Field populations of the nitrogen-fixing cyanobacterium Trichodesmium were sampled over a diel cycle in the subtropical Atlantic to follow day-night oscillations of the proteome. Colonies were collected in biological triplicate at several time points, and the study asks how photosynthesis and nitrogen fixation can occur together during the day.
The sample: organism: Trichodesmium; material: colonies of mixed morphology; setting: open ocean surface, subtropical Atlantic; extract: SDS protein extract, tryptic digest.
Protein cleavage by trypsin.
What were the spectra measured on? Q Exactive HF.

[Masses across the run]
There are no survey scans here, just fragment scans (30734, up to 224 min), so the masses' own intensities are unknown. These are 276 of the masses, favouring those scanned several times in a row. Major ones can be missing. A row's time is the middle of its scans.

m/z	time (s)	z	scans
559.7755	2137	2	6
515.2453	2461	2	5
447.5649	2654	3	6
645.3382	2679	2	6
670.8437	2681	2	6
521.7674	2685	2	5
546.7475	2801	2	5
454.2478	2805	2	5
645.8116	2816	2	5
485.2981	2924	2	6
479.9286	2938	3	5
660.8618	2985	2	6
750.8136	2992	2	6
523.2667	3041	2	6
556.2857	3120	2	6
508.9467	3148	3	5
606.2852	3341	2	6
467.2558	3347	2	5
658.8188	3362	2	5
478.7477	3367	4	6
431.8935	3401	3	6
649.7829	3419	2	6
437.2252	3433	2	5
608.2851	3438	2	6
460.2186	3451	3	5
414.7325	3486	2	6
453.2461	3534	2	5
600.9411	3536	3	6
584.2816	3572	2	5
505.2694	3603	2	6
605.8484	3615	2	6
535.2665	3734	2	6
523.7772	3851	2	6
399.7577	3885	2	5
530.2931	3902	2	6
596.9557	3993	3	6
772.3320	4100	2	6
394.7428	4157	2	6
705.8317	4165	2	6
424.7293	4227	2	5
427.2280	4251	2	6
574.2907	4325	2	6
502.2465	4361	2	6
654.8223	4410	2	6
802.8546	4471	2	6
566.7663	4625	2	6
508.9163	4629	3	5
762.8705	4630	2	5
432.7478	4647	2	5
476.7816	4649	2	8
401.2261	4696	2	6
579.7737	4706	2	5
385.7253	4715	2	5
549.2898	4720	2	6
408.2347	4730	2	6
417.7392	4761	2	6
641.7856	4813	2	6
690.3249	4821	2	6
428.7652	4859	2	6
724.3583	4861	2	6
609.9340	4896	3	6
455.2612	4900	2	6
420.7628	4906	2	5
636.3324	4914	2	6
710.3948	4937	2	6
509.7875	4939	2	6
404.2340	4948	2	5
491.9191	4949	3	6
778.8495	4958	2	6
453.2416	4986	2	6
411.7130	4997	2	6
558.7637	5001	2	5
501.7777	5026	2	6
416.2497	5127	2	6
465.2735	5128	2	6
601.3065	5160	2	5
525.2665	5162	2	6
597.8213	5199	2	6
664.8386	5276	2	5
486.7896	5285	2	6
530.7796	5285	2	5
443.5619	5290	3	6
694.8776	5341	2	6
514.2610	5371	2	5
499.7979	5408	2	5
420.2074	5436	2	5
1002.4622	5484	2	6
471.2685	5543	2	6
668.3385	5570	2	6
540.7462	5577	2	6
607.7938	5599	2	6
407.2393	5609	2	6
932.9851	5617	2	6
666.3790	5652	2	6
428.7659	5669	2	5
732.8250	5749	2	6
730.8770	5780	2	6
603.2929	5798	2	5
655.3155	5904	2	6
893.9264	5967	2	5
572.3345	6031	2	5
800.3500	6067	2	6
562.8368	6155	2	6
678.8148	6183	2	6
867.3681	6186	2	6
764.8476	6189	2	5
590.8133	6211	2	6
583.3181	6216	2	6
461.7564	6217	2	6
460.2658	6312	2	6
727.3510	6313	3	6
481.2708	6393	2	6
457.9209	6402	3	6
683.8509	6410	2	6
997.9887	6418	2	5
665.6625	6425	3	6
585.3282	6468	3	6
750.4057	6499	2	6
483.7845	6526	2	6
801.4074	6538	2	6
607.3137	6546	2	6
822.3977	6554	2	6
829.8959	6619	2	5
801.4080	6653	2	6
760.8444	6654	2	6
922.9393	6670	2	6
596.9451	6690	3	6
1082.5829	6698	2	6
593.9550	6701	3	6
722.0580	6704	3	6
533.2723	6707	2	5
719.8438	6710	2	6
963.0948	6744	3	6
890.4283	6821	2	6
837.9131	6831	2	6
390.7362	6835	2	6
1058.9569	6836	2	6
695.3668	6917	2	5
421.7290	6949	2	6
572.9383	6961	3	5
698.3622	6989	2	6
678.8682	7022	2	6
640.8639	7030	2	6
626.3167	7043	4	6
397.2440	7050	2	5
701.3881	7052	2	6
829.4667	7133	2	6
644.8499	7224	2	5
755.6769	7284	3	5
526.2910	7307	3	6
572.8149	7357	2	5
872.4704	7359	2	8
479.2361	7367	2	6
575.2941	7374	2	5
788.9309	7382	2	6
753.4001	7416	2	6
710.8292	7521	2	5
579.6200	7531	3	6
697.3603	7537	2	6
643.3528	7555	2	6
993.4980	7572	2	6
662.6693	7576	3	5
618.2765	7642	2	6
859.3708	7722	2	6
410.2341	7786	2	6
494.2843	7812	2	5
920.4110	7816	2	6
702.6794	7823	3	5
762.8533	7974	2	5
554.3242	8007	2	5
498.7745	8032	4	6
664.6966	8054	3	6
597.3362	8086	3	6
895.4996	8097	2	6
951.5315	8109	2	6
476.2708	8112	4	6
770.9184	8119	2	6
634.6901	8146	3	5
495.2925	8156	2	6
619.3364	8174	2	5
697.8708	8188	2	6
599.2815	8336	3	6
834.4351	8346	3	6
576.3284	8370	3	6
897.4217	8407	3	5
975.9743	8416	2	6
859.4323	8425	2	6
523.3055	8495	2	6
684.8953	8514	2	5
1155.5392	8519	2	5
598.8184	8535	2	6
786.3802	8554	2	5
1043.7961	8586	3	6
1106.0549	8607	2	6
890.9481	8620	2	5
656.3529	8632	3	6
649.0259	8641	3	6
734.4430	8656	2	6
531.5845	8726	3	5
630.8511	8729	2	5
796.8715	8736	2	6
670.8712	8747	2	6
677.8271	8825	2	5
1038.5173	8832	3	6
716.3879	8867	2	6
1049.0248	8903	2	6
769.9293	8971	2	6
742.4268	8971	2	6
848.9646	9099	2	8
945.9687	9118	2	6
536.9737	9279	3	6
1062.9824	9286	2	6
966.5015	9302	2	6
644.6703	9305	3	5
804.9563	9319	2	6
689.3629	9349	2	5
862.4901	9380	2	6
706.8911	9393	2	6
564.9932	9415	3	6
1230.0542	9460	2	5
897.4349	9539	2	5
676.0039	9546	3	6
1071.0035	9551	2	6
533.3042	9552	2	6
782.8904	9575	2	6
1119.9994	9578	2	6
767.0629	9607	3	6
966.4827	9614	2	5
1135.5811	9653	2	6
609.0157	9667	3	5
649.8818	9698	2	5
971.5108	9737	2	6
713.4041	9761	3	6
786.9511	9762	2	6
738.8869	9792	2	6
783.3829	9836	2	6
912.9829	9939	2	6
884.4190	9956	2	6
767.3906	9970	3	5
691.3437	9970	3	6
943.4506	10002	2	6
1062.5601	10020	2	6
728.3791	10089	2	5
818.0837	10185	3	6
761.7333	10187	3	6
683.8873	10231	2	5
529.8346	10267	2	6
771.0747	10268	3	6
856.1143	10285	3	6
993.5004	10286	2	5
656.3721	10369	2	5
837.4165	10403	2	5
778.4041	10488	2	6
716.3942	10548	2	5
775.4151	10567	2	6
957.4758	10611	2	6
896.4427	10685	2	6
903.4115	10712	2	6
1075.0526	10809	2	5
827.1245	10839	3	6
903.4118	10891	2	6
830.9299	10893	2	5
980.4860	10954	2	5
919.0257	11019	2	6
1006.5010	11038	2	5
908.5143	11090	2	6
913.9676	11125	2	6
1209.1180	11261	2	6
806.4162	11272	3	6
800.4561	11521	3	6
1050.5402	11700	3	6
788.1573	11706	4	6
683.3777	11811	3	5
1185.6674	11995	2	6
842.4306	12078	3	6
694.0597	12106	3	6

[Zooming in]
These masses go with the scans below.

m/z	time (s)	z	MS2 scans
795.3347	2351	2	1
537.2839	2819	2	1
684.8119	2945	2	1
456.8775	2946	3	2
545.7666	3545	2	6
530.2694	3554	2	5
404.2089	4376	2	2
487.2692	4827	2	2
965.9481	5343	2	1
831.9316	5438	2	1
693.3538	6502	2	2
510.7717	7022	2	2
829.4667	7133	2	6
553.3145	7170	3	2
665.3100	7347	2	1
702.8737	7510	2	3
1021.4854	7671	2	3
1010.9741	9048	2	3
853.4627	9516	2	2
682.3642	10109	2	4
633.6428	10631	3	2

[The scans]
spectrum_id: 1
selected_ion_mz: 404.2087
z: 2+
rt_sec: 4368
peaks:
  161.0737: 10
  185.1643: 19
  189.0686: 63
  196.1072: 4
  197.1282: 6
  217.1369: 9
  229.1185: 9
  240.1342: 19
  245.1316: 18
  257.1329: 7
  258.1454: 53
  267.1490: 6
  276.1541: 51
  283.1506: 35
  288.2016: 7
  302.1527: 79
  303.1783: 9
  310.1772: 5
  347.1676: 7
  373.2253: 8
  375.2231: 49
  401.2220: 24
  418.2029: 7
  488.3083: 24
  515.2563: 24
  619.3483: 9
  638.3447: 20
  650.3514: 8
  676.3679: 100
What it could be: unassigned

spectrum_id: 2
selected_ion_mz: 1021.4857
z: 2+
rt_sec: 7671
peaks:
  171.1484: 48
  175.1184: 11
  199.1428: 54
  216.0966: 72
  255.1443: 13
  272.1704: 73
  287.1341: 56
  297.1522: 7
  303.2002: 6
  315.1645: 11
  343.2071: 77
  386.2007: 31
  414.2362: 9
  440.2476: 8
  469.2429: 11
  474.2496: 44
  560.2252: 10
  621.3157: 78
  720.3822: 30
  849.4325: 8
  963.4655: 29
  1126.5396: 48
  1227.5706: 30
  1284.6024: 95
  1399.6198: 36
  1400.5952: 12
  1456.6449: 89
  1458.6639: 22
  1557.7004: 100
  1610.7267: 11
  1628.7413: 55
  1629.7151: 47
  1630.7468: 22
What it could be: {"VVSQATGDGTYNEVFMAPR": "firm"}
Explained peaks: 175.12 [y1] | 272.17 [y2] | 343.21 [y3] | 474.25 [y4] | 621.32 [y5] | 720.38 [y6] | 849.43 [y7] | 963.47 [y8] | 1126.54 [y9] | 1227.57 [y10] | 1284.60 [y11] | 1399.62 [y12] | 1456.64 [y13] | 1557.70 [y14] | 1628.74 [y15] | 199.14 [b2] | 414.24 [b4] | 255.14 [y2-NH3] | 1610.73 [y15-H2O] | 171.15 [a2] | 216.10 [int SQ] | 287.13 [int SQA] | 297.15 [int VSQ-H2O] | 315.16 [int VSQ] | 386.20 [int VSQA]

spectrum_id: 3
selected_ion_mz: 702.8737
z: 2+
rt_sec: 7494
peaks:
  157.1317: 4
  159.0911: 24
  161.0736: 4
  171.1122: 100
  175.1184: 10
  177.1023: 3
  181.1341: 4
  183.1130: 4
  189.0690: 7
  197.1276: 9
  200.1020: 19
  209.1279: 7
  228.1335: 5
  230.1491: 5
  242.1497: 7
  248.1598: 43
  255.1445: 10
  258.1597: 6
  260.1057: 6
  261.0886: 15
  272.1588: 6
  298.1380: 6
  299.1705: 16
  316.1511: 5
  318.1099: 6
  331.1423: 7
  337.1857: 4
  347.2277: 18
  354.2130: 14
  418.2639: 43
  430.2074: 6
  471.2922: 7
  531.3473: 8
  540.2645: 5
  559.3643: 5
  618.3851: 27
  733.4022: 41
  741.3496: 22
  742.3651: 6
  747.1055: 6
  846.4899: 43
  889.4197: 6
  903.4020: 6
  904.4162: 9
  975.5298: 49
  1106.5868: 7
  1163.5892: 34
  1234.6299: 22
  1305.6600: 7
What it could be: {"VAAGMELDSIAVTK": "firm"}
Explained peaks: 248.16 [y2] | 347.23 [y3] | 418.26 [y4] | 531.35 [y5] | 618.39 [y6] | 733.40 [y7] | 846.49 [y8] | 975.53 [y9] | 1163.59 [y11] | 1234.63 [y12] | 1305.66 [y13] | 171.11 [b2] | 242.15 [b3] | 299.17 [b4] | 430.21 [b5] | 230.15 [y2-H2O] | 161.07 [int GM-CO] | 189.07 [int GM] | 200.10 [int AAG] | 260.11 [int AGM] | 261.09 [int ME] | 272.16 [int SIA] | 298.14 [int LDS-H2O] | 316.15 [int LDS] | 318.11 [int GME] | 331.14 [int AAGM]

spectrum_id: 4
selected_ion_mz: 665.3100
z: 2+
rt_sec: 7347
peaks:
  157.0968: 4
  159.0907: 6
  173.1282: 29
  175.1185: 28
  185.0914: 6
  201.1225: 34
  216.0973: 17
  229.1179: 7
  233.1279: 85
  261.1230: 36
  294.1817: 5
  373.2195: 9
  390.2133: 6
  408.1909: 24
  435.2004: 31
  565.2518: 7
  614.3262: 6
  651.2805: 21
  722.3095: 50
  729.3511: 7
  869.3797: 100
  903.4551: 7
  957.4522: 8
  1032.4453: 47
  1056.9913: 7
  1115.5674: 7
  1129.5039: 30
What it could be: {"ISPYFATDMER": "firm"}
Explained peaks: 175.12 [y1] | 435.20 [y3] | 651.28 [y5] | 722.31 [y6] | 869.38 [y7] | 1032.45 [y8] | 1129.50 [y9] | 565.25 [y9(2+)] | 201.12 [b2] | 173.13 [a2] | 157.10 [int SP-CO] | 185.09 [int SP] | 233.13 [int PY-CO] | 261.12 [int PY] | 408.19 [int PYF]

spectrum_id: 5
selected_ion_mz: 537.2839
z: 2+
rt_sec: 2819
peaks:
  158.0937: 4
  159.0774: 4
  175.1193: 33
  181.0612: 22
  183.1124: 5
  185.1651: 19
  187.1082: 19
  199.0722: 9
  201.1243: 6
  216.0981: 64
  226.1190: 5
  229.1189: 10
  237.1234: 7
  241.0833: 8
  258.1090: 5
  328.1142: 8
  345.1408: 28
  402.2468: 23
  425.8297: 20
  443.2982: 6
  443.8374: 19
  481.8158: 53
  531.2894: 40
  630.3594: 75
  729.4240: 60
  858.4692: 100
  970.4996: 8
What it could be: {"SQEVVEQVR": "firm"}
Explained peaks: 175.12 [y1] | 402.25 [y3] | 531.29 [y4] | 630.36 [y5] | 729.42 [y6] | 858.47 [y7] | 216.10 [b2] | 345.14 [b3] | 158.09 [y1-NH3] | 199.07 [b2-NH3] | 328.11 [b3-NH3] | 201.12 [int EV-CO] | 229.12 [int EV] | 258.11 [int QE]

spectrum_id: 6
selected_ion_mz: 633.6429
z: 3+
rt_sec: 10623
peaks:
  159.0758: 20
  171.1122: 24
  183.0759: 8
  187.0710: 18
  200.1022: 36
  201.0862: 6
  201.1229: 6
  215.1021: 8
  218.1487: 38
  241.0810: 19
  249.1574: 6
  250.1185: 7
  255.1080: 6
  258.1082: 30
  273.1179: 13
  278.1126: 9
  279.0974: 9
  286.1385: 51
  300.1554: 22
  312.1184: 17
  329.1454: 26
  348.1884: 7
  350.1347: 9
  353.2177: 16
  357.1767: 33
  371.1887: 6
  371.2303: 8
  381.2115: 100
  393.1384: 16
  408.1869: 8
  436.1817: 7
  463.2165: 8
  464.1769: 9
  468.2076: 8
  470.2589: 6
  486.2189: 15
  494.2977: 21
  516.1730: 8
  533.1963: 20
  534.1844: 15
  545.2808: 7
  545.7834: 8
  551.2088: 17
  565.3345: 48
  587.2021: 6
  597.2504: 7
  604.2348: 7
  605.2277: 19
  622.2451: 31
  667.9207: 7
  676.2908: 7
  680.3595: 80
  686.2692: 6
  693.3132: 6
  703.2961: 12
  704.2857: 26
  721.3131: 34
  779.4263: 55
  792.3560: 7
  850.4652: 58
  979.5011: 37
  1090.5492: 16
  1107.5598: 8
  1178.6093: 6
What it could be: {"ASNYDAVAQEAVDAIYAK": "firm"}
Explained peaks: 218.15 [y2] | 381.21 [y3] | 494.30 [y4] | 565.33 [y5] | 680.36 [y6] | 779.43 [y7] | 850.47 [y8] | 979.50 [y9] | 1107.56 [y10] | 1178.61 [y11] | 159.08 [b2] | 273.12 [b3] | 436.18 [b4] | 551.21 [b5] | 622.25 [b6] | 721.31 [b7] | 792.36 [b8] | 201.12 [y2-NH3] | 1090.55 [y10-NH3] | 545.28 [y10-H2O(2+)] | 255.11 [b3-H2O] | 533.20 [b5-H2O] | 534.18 [b5-NH3] | 604.23 [b6-H2O] | 703.30 [b7-H2O] | 704.29 [b7-NH3] | 408.19 [a4] | 693.31 [a7] | 171.11 [int AV] | 183.08 [int EA-H2O] | 187.07 [int DA] | 200.10 [int AQ] | 201.09 [int EA] | 215.10 [int VD] | 250.12 [int NY-CO] | 258.11 [int QE] | 278.11 [int NY] | 279.10 [int YD] | 286.14 [int DAV] | 300.16 [int EAV] | 329.15 [int AQE] | 348.19 [int AIY] | 350.13 [int YDA] | 357.18 [int DAVA] | 393.14 [int NYD] | 463.22 [int DAIY] | 464.18 [int NYDA] | 545.78 [y10-H2O(2+) M+1]

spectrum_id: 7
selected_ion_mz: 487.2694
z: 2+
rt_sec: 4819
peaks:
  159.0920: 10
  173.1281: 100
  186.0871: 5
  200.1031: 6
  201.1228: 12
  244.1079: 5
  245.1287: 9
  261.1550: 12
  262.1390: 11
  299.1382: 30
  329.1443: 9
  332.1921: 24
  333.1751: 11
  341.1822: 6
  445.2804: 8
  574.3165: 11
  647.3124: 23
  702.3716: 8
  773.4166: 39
What it could be: {"SIAQE(+14.02)VAGGK": "fair"}
Explained peaks: 261.16 [y3] | 332.19 [y4] | 574.32 [y6] | 702.37 [y7] | 773.42 [y8] | 201.12 [b2] | 173.13 [a2] | 186.09 [int AGG] | 200.10 [int AQ]

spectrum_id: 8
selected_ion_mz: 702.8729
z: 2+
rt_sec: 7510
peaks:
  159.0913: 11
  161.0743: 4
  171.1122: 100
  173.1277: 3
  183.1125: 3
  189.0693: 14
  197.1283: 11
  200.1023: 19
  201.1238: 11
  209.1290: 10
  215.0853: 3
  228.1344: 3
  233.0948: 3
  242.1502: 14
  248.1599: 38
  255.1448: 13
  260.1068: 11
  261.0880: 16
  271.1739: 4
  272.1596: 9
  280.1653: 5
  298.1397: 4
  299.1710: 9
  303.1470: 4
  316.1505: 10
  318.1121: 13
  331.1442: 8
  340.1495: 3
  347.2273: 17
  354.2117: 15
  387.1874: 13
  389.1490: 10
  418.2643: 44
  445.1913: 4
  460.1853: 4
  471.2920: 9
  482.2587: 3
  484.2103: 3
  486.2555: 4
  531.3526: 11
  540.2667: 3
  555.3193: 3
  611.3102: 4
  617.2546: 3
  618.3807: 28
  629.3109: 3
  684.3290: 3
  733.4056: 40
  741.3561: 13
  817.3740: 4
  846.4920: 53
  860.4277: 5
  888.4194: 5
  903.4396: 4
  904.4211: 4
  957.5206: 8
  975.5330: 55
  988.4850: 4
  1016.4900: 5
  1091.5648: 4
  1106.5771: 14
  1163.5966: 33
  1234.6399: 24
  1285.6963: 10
Same precursor as scan 3 and at about the same time. The peaks in common include that scan's y4, y5, y6, y7, y8, y9, y11 and y12.
What it could be: {"VAAGMELDSIAVTK": "firm"}
Explained peaks: 248.16 [y2] | 347.23 [y3] | 418.26 [y4] | 531.35 [y5] | 618.38 [y6] | 733.41 [y7] | 846.49 [y8] | 975.53 [y9] | 1106.58 [y10] | 1163.60 [y11] | 1234.64 [y12] | 171.11 [b2] | 242.15 [b3] | 299.17 [b4] | 957.52 [y9-H2O] | 271.17 [a4] | 161.07 [int GM-CO] | 173.13 [int SI-CO] | 183.11 [int SI-H2O] | 189.07 [int GM] | 200.10 [int AAG] | 201.12 [int SI] | 233.09 [int ME-CO] | 260.11 [int AGM] | 261.09 [int ME] | 272.16 [int SIA] | 298.14 [int LDS-H2O] | 316.15 [int LDS] | 318.11 [int GME] | 331.14 [int AAGM] | 387.19 [int DSIA] | 389.15 [int AGME] | 445.19 [int ELDS]

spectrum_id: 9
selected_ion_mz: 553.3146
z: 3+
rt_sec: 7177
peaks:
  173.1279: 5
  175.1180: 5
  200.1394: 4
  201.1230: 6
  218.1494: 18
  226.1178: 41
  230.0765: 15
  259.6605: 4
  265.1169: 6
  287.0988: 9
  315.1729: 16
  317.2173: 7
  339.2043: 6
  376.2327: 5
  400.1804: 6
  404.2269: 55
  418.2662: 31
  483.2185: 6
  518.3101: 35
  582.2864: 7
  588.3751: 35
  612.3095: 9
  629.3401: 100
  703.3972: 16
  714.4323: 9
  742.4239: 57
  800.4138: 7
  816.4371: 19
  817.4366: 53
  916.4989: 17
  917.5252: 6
What it could be: {"KFGAPQIVNDGITVAK": "firm"}
Explained peaks: 218.15 [y2] | 317.22 [y3] | 418.27 [y4] | 588.38 [y6] | 703.40 [y7] | 817.44 [y8] | 916.50 [y9] | 404.23 [b4] | 629.34 [b6] | 315.17 [b6(2+)] | 742.42 [b7] | 200.14 [y2-H2O] | 201.12 [y2-NH3] | 800.41 [y8-NH3] | 612.31 [b6-NH3] | 376.23 [a4] | 714.43 [a7] | 226.12 [int PQ] | 230.08 [int ND] | 287.10 [int NDG] | 339.20 [int PQI] | 400.18 [int NDGI]

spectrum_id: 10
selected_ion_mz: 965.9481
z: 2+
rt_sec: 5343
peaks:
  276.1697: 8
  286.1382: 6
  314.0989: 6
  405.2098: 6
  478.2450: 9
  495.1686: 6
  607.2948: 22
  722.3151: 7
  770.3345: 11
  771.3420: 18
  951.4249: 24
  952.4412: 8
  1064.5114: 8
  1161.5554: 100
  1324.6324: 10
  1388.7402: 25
What it could be: {"FKEDSYPISAADETTQ(+0.98)K": "good"}
Explained peaks: 478.25 [y4] | 607.29 [y5] | 722.32 [y6] | 951.42 [y9] | 1064.51 [y10] | 1161.56 [y11] | 1324.63 [y12] | 276.17 [b2] | 405.21 [b3] | 770.33 [b6] | 495.17 [int EDSY]

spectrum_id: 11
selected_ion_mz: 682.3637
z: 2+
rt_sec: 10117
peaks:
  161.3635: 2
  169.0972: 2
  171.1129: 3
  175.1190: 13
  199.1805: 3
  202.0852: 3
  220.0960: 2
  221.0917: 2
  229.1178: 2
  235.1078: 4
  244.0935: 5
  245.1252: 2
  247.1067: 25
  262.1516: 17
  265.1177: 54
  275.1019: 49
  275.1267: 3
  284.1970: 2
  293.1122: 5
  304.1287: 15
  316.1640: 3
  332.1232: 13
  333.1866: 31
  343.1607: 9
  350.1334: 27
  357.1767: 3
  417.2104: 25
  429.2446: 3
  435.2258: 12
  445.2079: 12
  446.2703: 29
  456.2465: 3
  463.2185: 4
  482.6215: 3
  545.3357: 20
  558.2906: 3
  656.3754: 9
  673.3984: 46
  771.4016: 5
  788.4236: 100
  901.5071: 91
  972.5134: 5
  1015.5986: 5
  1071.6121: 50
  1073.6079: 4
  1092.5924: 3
What it could be: {"EYGLIDQVLASR": "firm"}
Explained peaks: 175.12 [y1] | 262.15 [y2] | 333.19 [y3] | 446.27 [y4] | 545.34 [y5] | 673.40 [y6] | 788.42 [y7] | 901.51 [y8] | 1071.61 [y10] | 293.11 [b2] | 350.13 [b3] | 463.22 [b4] | 245.13 [y2-NH3] | 316.16 [y3-NH3] | 429.24 [y4-NH3] | 656.38 [y6-NH3] | 771.40 [y7-NH3] | 275.10 [b2-H2O] | 332.12 [b3-H2O] | 445.21 [b4-H2O] | 558.29 [b5-H2O] | 265.12 [a2] | 435.23 [a4] | 171.11 [int GL] | 221.09 [int YG] | 229.12 [int ID] | 244.09 [int DQ] | 284.20 [int GLI] | 343.16 [int DQV] | 357.18 [int IDQ] | 456.25 [int IDQV]

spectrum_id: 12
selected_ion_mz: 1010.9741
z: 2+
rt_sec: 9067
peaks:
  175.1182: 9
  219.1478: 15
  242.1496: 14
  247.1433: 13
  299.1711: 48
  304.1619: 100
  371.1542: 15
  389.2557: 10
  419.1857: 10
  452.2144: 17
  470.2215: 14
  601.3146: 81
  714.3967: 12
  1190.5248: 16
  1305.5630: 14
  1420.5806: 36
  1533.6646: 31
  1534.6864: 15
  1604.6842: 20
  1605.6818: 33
What it could be: unassigned

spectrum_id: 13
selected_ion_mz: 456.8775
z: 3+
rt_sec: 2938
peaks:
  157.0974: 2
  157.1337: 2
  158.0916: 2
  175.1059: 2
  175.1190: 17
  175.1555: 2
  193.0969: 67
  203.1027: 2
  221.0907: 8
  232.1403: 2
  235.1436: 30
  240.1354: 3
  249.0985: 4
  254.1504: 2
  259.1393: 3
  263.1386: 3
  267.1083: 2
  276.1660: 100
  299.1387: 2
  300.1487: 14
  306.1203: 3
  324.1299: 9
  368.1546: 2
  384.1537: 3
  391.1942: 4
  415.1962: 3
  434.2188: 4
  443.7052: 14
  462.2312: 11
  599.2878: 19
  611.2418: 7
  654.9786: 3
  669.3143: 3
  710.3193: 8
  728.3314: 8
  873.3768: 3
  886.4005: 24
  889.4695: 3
What it could be: {"GYYVGTEHADTR": "firm"}
Explained peaks: 175.12 [y1] | 276.17 [y2] | 391.19 [y3] | 462.23 [y4] | 599.29 [y5] | 300.15 [y5(2+)] | 728.33 [y6] | 415.20 [y7(2+)] | 886.40 [y8] | 443.71 [y8(2+)] | 221.09 [b2] | 384.15 [b3] | 158.09 [y1-NH3] | 259.14 [y2-NH3] | 710.32 [y6-H2O] | 193.10 [a2] | 157.10 [int VG] | 235.14 [int YV-CO] | 249.10 [int EH-H2O] | 263.14 [int YV] | 267.11 [int EH] | 324.13 [int HAD] | 368.15 [int TEH]

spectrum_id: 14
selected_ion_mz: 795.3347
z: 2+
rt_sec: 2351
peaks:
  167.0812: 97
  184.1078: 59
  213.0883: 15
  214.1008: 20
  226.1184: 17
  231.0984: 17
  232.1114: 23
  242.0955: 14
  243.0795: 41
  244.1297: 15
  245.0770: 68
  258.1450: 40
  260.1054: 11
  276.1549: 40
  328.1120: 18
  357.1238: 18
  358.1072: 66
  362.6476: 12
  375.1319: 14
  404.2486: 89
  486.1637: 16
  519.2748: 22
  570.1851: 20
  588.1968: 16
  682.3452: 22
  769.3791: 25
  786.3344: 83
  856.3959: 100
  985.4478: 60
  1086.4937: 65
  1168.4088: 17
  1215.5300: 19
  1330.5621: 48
What it could be: {"QMEETDSSYDKEK": "firm"}
Explained peaks: 276.15 [y2] | 404.25 [y3] | 519.27 [y4] | 682.35 [y5] | 769.38 [y6] | 856.40 [y7] | 1330.56 [y11] | 260.11 [b2] | 258.15 [y2-H2O] | 242.10 [b2-H2O] | 243.08 [b2-NH3] | 1168.41 [b10-H2O] | 232.11 [a2] | 786.33 [precursor-H2O(2+)] | 213.09 [int ET-H2O] | 231.10 [int ET] | 244.13 [int DK]

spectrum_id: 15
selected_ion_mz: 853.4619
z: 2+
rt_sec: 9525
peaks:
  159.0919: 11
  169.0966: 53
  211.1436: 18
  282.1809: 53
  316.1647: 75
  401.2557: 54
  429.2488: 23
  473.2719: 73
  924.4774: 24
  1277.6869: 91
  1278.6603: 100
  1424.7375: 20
What it could be: {"LPAFPTTTIGSFPQTK": "good"}
Explained peaks: 473.27 [y4] | 1424.74 [y13] | 211.14 [b2] | 282.18 [b3] | 429.25 [b4] | 401.26 [a4] | 169.10 [int PA] | 316.16 [int PAF]

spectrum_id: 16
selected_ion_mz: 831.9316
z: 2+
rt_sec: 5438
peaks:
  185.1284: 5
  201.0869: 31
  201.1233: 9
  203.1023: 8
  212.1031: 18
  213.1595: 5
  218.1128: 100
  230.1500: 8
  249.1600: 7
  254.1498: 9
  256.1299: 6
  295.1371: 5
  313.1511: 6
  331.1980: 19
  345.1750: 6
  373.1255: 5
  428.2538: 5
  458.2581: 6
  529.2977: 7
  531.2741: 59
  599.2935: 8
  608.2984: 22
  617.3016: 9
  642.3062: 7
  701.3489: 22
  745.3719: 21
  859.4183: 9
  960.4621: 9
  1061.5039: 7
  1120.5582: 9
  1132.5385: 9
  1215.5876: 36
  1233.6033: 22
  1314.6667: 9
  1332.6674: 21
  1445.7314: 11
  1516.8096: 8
What it could be: {"TKDIAGDGTTTATVLAQ": "firm"}
Explained peaks: 218.11 [y2] | 331.20 [y3] | 230.15 [b2] | 345.18 [b3] | 458.26 [b4] | 529.30 [b5] | 701.35 [b7] | 859.42 [b9] | 960.46 [b10] | 1061.50 [b11] | 1132.54 [b12] | 1233.60 [b13] | 617.30 [b13(2+)] | 1332.67 [b14] | 1445.73 [b15] | 1516.81 [b16] | 201.09 [y2-NH3] | 1215.59 [b13-H2O] | 608.30 [b13-H2O(2+)] | 1314.67 [b14-H2O] | 185.13 [int IA] | 201.12 [int TV] | 203.10 [int TT] | 213.16 [int VL] | 428.25 [int KDIA]

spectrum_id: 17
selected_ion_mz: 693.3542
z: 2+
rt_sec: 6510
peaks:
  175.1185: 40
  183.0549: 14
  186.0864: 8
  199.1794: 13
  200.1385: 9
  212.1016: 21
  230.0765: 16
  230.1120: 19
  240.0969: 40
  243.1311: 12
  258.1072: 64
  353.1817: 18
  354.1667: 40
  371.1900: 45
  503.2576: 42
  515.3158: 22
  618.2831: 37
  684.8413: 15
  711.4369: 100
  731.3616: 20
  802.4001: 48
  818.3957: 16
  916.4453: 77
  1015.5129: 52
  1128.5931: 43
What it could be: {"QELVNAIDQAER": "firm"}
Explained peaks: 175.12 [y1] | 503.26 [y4] | 618.28 [y5] | 731.36 [y6] | 802.40 [y7] | 916.45 [y8] | 1015.51 [y9] | 1128.59 [y10] | 258.11 [b2] | 371.19 [b3] | 240.10 [b2-H2O] | 353.18 [b3-H2O] | 354.17 [b3-NH3] | 230.11 [a2] | 684.84 [precursor-NH3(2+)] | 186.09 [int NA] | 243.13 [int EL]

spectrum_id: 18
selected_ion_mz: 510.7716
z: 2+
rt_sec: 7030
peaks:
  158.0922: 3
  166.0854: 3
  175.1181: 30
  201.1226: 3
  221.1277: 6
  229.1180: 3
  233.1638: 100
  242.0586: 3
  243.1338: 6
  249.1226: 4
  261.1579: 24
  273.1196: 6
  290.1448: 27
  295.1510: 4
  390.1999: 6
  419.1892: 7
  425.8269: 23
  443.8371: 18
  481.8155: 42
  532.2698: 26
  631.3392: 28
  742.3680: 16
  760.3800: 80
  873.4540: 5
What it could be: {"FIEVLEDR": "firm"}
Explained peaks: 175.12 [y1] | 290.14 [y2] | 419.19 [y3] | 532.27 [y4] | 631.34 [y5] | 760.38 [y6] | 261.16 [b2] | 390.20 [b3] | 158.09 [y1-NH3] | 273.12 [y2-NH3] | 742.37 [y6-H2O] | 233.16 [a2] | 201.12 [int EV-CO] | 229.12 [int EV] | 243.13 [int IE]

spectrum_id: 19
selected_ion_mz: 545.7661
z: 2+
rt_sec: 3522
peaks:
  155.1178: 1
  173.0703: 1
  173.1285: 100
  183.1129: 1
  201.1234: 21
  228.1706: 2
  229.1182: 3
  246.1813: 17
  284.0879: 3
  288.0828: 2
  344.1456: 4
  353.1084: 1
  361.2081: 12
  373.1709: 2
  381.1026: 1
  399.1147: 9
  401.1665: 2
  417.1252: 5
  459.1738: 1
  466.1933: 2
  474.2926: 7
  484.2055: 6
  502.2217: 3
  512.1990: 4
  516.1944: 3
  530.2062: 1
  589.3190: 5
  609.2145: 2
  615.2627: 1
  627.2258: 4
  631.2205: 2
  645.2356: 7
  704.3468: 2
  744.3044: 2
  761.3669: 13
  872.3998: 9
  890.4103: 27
What it could be: {"TVEGDDIDVK": "firm"}
Explained peaks: 246.18 [y2] | 361.21 [y3] | 474.29 [y4] | 589.32 [y5] | 704.35 [y6] | 761.37 [y7] | 890.41 [y8] | 201.12 [b2] | 228.17 [y2-H2O] | 872.40 [y8-H2O] | 183.11 [b2-H2O] | 484.21 [b5-H2O] | 173.13 [a2] | 229.12 [int VE] | 288.08 [int GDD] | 344.15 [int DDI] | 401.17 [int VEGD] | 417.13 [int EGDD] | 459.17 [int DDID]

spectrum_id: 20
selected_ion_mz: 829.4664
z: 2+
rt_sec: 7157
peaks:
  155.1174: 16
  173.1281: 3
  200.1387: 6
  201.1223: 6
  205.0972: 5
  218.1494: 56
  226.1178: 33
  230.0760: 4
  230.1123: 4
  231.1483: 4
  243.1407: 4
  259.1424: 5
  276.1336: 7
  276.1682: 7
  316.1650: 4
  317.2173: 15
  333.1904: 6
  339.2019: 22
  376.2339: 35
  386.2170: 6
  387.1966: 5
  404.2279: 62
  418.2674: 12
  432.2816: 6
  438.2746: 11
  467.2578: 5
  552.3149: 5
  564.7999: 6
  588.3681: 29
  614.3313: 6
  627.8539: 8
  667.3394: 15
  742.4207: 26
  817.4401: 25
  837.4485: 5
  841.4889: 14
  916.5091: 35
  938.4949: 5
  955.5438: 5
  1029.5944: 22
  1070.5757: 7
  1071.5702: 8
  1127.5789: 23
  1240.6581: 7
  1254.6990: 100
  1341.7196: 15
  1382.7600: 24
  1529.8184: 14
Same neutral mass as scan 9, at another charge and at about the same time. Shared peaks include scan 9's b4, b7, y2, y3, y4, y6, y8 and y9.
What it could be: {"KFGAPQIVNDGITVAK": "firm"}
Explained peaks: 218.15 [y2] | 317.22 [y3] | 418.27 [y4] | 588.37 [y6] | 817.44 [y8] | 916.51 [y9] | 1029.59 [y10] | 1254.70 [y12] | 627.85 [y12(2+)] | 1382.76 [y14] | 1529.82 [y15] | 276.17 [b2] | 333.19 [b3] | 404.23 [b4] | 742.42 [b7] | 841.49 [b8] | 955.54 [b9] | 1127.58 [b11] | 1240.66 [b12] | 1341.72 [b13] | 200.14 [y2-H2O] | 201.12 [y2-NH3] | 259.14 [b2-NH3] | 316.17 [b3-NH3] | 386.22 [b4-H2O] | 387.20 [b4-NH3] | 938.49 [b9-NH3] | 376.23 [a4] | 205.10 [int FG] | 226.12 [int PQ] | 230.08 [int ND] | 276.13 [int FGA] | 339.20 [int PQI] | 552.31 [int PQIVN] | 667.34 [int PQIVND]

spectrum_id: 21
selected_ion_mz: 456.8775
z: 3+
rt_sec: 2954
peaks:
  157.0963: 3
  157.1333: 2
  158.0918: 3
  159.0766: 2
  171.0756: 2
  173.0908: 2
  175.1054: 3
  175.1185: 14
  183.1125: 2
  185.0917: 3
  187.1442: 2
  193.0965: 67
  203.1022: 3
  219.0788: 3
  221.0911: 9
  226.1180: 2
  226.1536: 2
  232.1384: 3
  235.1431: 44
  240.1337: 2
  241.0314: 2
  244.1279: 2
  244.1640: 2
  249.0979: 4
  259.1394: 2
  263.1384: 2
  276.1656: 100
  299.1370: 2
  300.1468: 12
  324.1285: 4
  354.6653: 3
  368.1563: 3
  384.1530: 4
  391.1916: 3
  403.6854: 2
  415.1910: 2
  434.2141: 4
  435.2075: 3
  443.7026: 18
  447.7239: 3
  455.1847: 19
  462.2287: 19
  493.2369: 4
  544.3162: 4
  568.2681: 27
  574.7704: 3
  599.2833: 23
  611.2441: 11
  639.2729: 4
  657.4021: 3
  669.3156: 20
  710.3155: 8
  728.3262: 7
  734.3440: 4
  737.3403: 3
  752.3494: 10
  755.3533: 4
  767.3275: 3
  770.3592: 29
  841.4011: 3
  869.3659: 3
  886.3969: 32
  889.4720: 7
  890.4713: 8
The same precursor as scan 13 and at about the same time. Recurring here: that scan's y3, y4, y5, y5(2+), y6, y7(2+), y8 and y8(2+).
What it could be: {"GYYVGTEHADTR": "firm"}
Explained peaks: 175.12 [y1] | 276.17 [y2] | 391.19 [y3] | 462.23 [y4] | 599.28 [y5] | 300.15 [y5(2+)] | 728.33 [y6] | 415.19 [y7(2+)] | 886.40 [y8] | 443.70 [y8(2+)] | 493.24 [y9(2+)] | 574.77 [y10(2+)] | 221.09 [b2] | 384.15 [b3] | 158.09 [y1-NH3] | 259.14 [y2-NH3] | 710.32 [y6-H2O] | 869.37 [y8-NH3] | 193.10 [a2] | 157.10 [int VG] | 159.08 [int GT] | 235.14 [int YV-CO] | 263.14 [int YV] | 324.13 [int HAD] | 368.16 [int TEH]

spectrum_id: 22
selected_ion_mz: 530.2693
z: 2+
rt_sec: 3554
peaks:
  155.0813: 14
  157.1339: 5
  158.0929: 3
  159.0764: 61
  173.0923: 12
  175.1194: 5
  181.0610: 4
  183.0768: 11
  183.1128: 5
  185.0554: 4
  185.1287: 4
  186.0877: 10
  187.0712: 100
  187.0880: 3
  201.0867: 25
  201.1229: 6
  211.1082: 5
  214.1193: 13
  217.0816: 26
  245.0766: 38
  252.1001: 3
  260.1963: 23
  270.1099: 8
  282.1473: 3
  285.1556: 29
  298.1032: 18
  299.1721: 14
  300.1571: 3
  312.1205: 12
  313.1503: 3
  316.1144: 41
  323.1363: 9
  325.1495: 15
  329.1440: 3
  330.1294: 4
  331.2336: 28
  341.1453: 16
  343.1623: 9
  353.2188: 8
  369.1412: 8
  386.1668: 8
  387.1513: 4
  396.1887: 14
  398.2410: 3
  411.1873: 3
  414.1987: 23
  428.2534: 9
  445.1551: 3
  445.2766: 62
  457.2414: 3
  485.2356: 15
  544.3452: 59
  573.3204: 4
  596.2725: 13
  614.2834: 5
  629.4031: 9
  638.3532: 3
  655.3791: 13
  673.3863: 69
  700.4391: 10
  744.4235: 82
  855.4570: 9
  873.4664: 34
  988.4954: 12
What it could be: no reliable match

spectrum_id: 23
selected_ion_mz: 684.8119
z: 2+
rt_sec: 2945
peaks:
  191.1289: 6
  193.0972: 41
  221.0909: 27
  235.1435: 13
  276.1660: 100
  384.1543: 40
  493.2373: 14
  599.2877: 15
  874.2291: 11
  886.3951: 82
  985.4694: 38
The same neutral mass as scan 13, in a different charge state and at about the same time. Shared peaks include that scan's b2, b3, y2, y5 and y8.
What it could be: {"GYYVGTEHADTR": "good"}
Explained peaks: 276.17 [y2] | 599.29 [y5] | 886.40 [y8] | 985.47 [y9] | 493.24 [y9(2+)] | 221.09 [b2] | 384.15 [b3] | 193.10 [a2]

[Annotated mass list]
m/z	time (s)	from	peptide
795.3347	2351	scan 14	QMEETDSSYDKEK
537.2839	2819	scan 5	SQEVVEQVR
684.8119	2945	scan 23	GYYVGTEHADTR
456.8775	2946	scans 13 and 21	GYYVGTEHADTR
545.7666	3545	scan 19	TVEGDDIDVK
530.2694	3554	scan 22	unassigned
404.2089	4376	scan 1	unassigned
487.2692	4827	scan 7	SIAQE(+14.02)VAGGK (uncertain)
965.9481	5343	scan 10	FKEDSYPISAADETTQ(+0.98)K
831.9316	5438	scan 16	TKDIAGDGTTTATVLAQ
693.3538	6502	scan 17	QELVNAIDQAER
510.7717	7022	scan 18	FIEVLEDR
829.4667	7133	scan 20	KFGAPQIVNDGITVAK
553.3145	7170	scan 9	KFGAPQIVNDGITVAK
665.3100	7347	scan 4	ISPYFATDMER
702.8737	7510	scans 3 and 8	VAAGMELDSIAVTK
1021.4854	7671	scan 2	VVSQATGDGTYNEVFMAPR
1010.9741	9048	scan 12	unassigned
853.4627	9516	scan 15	LPAFPTTTIGSFPQTK
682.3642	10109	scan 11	EYGLIDQVLASR
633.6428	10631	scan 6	ASNYDAVAQEAVDAIYAK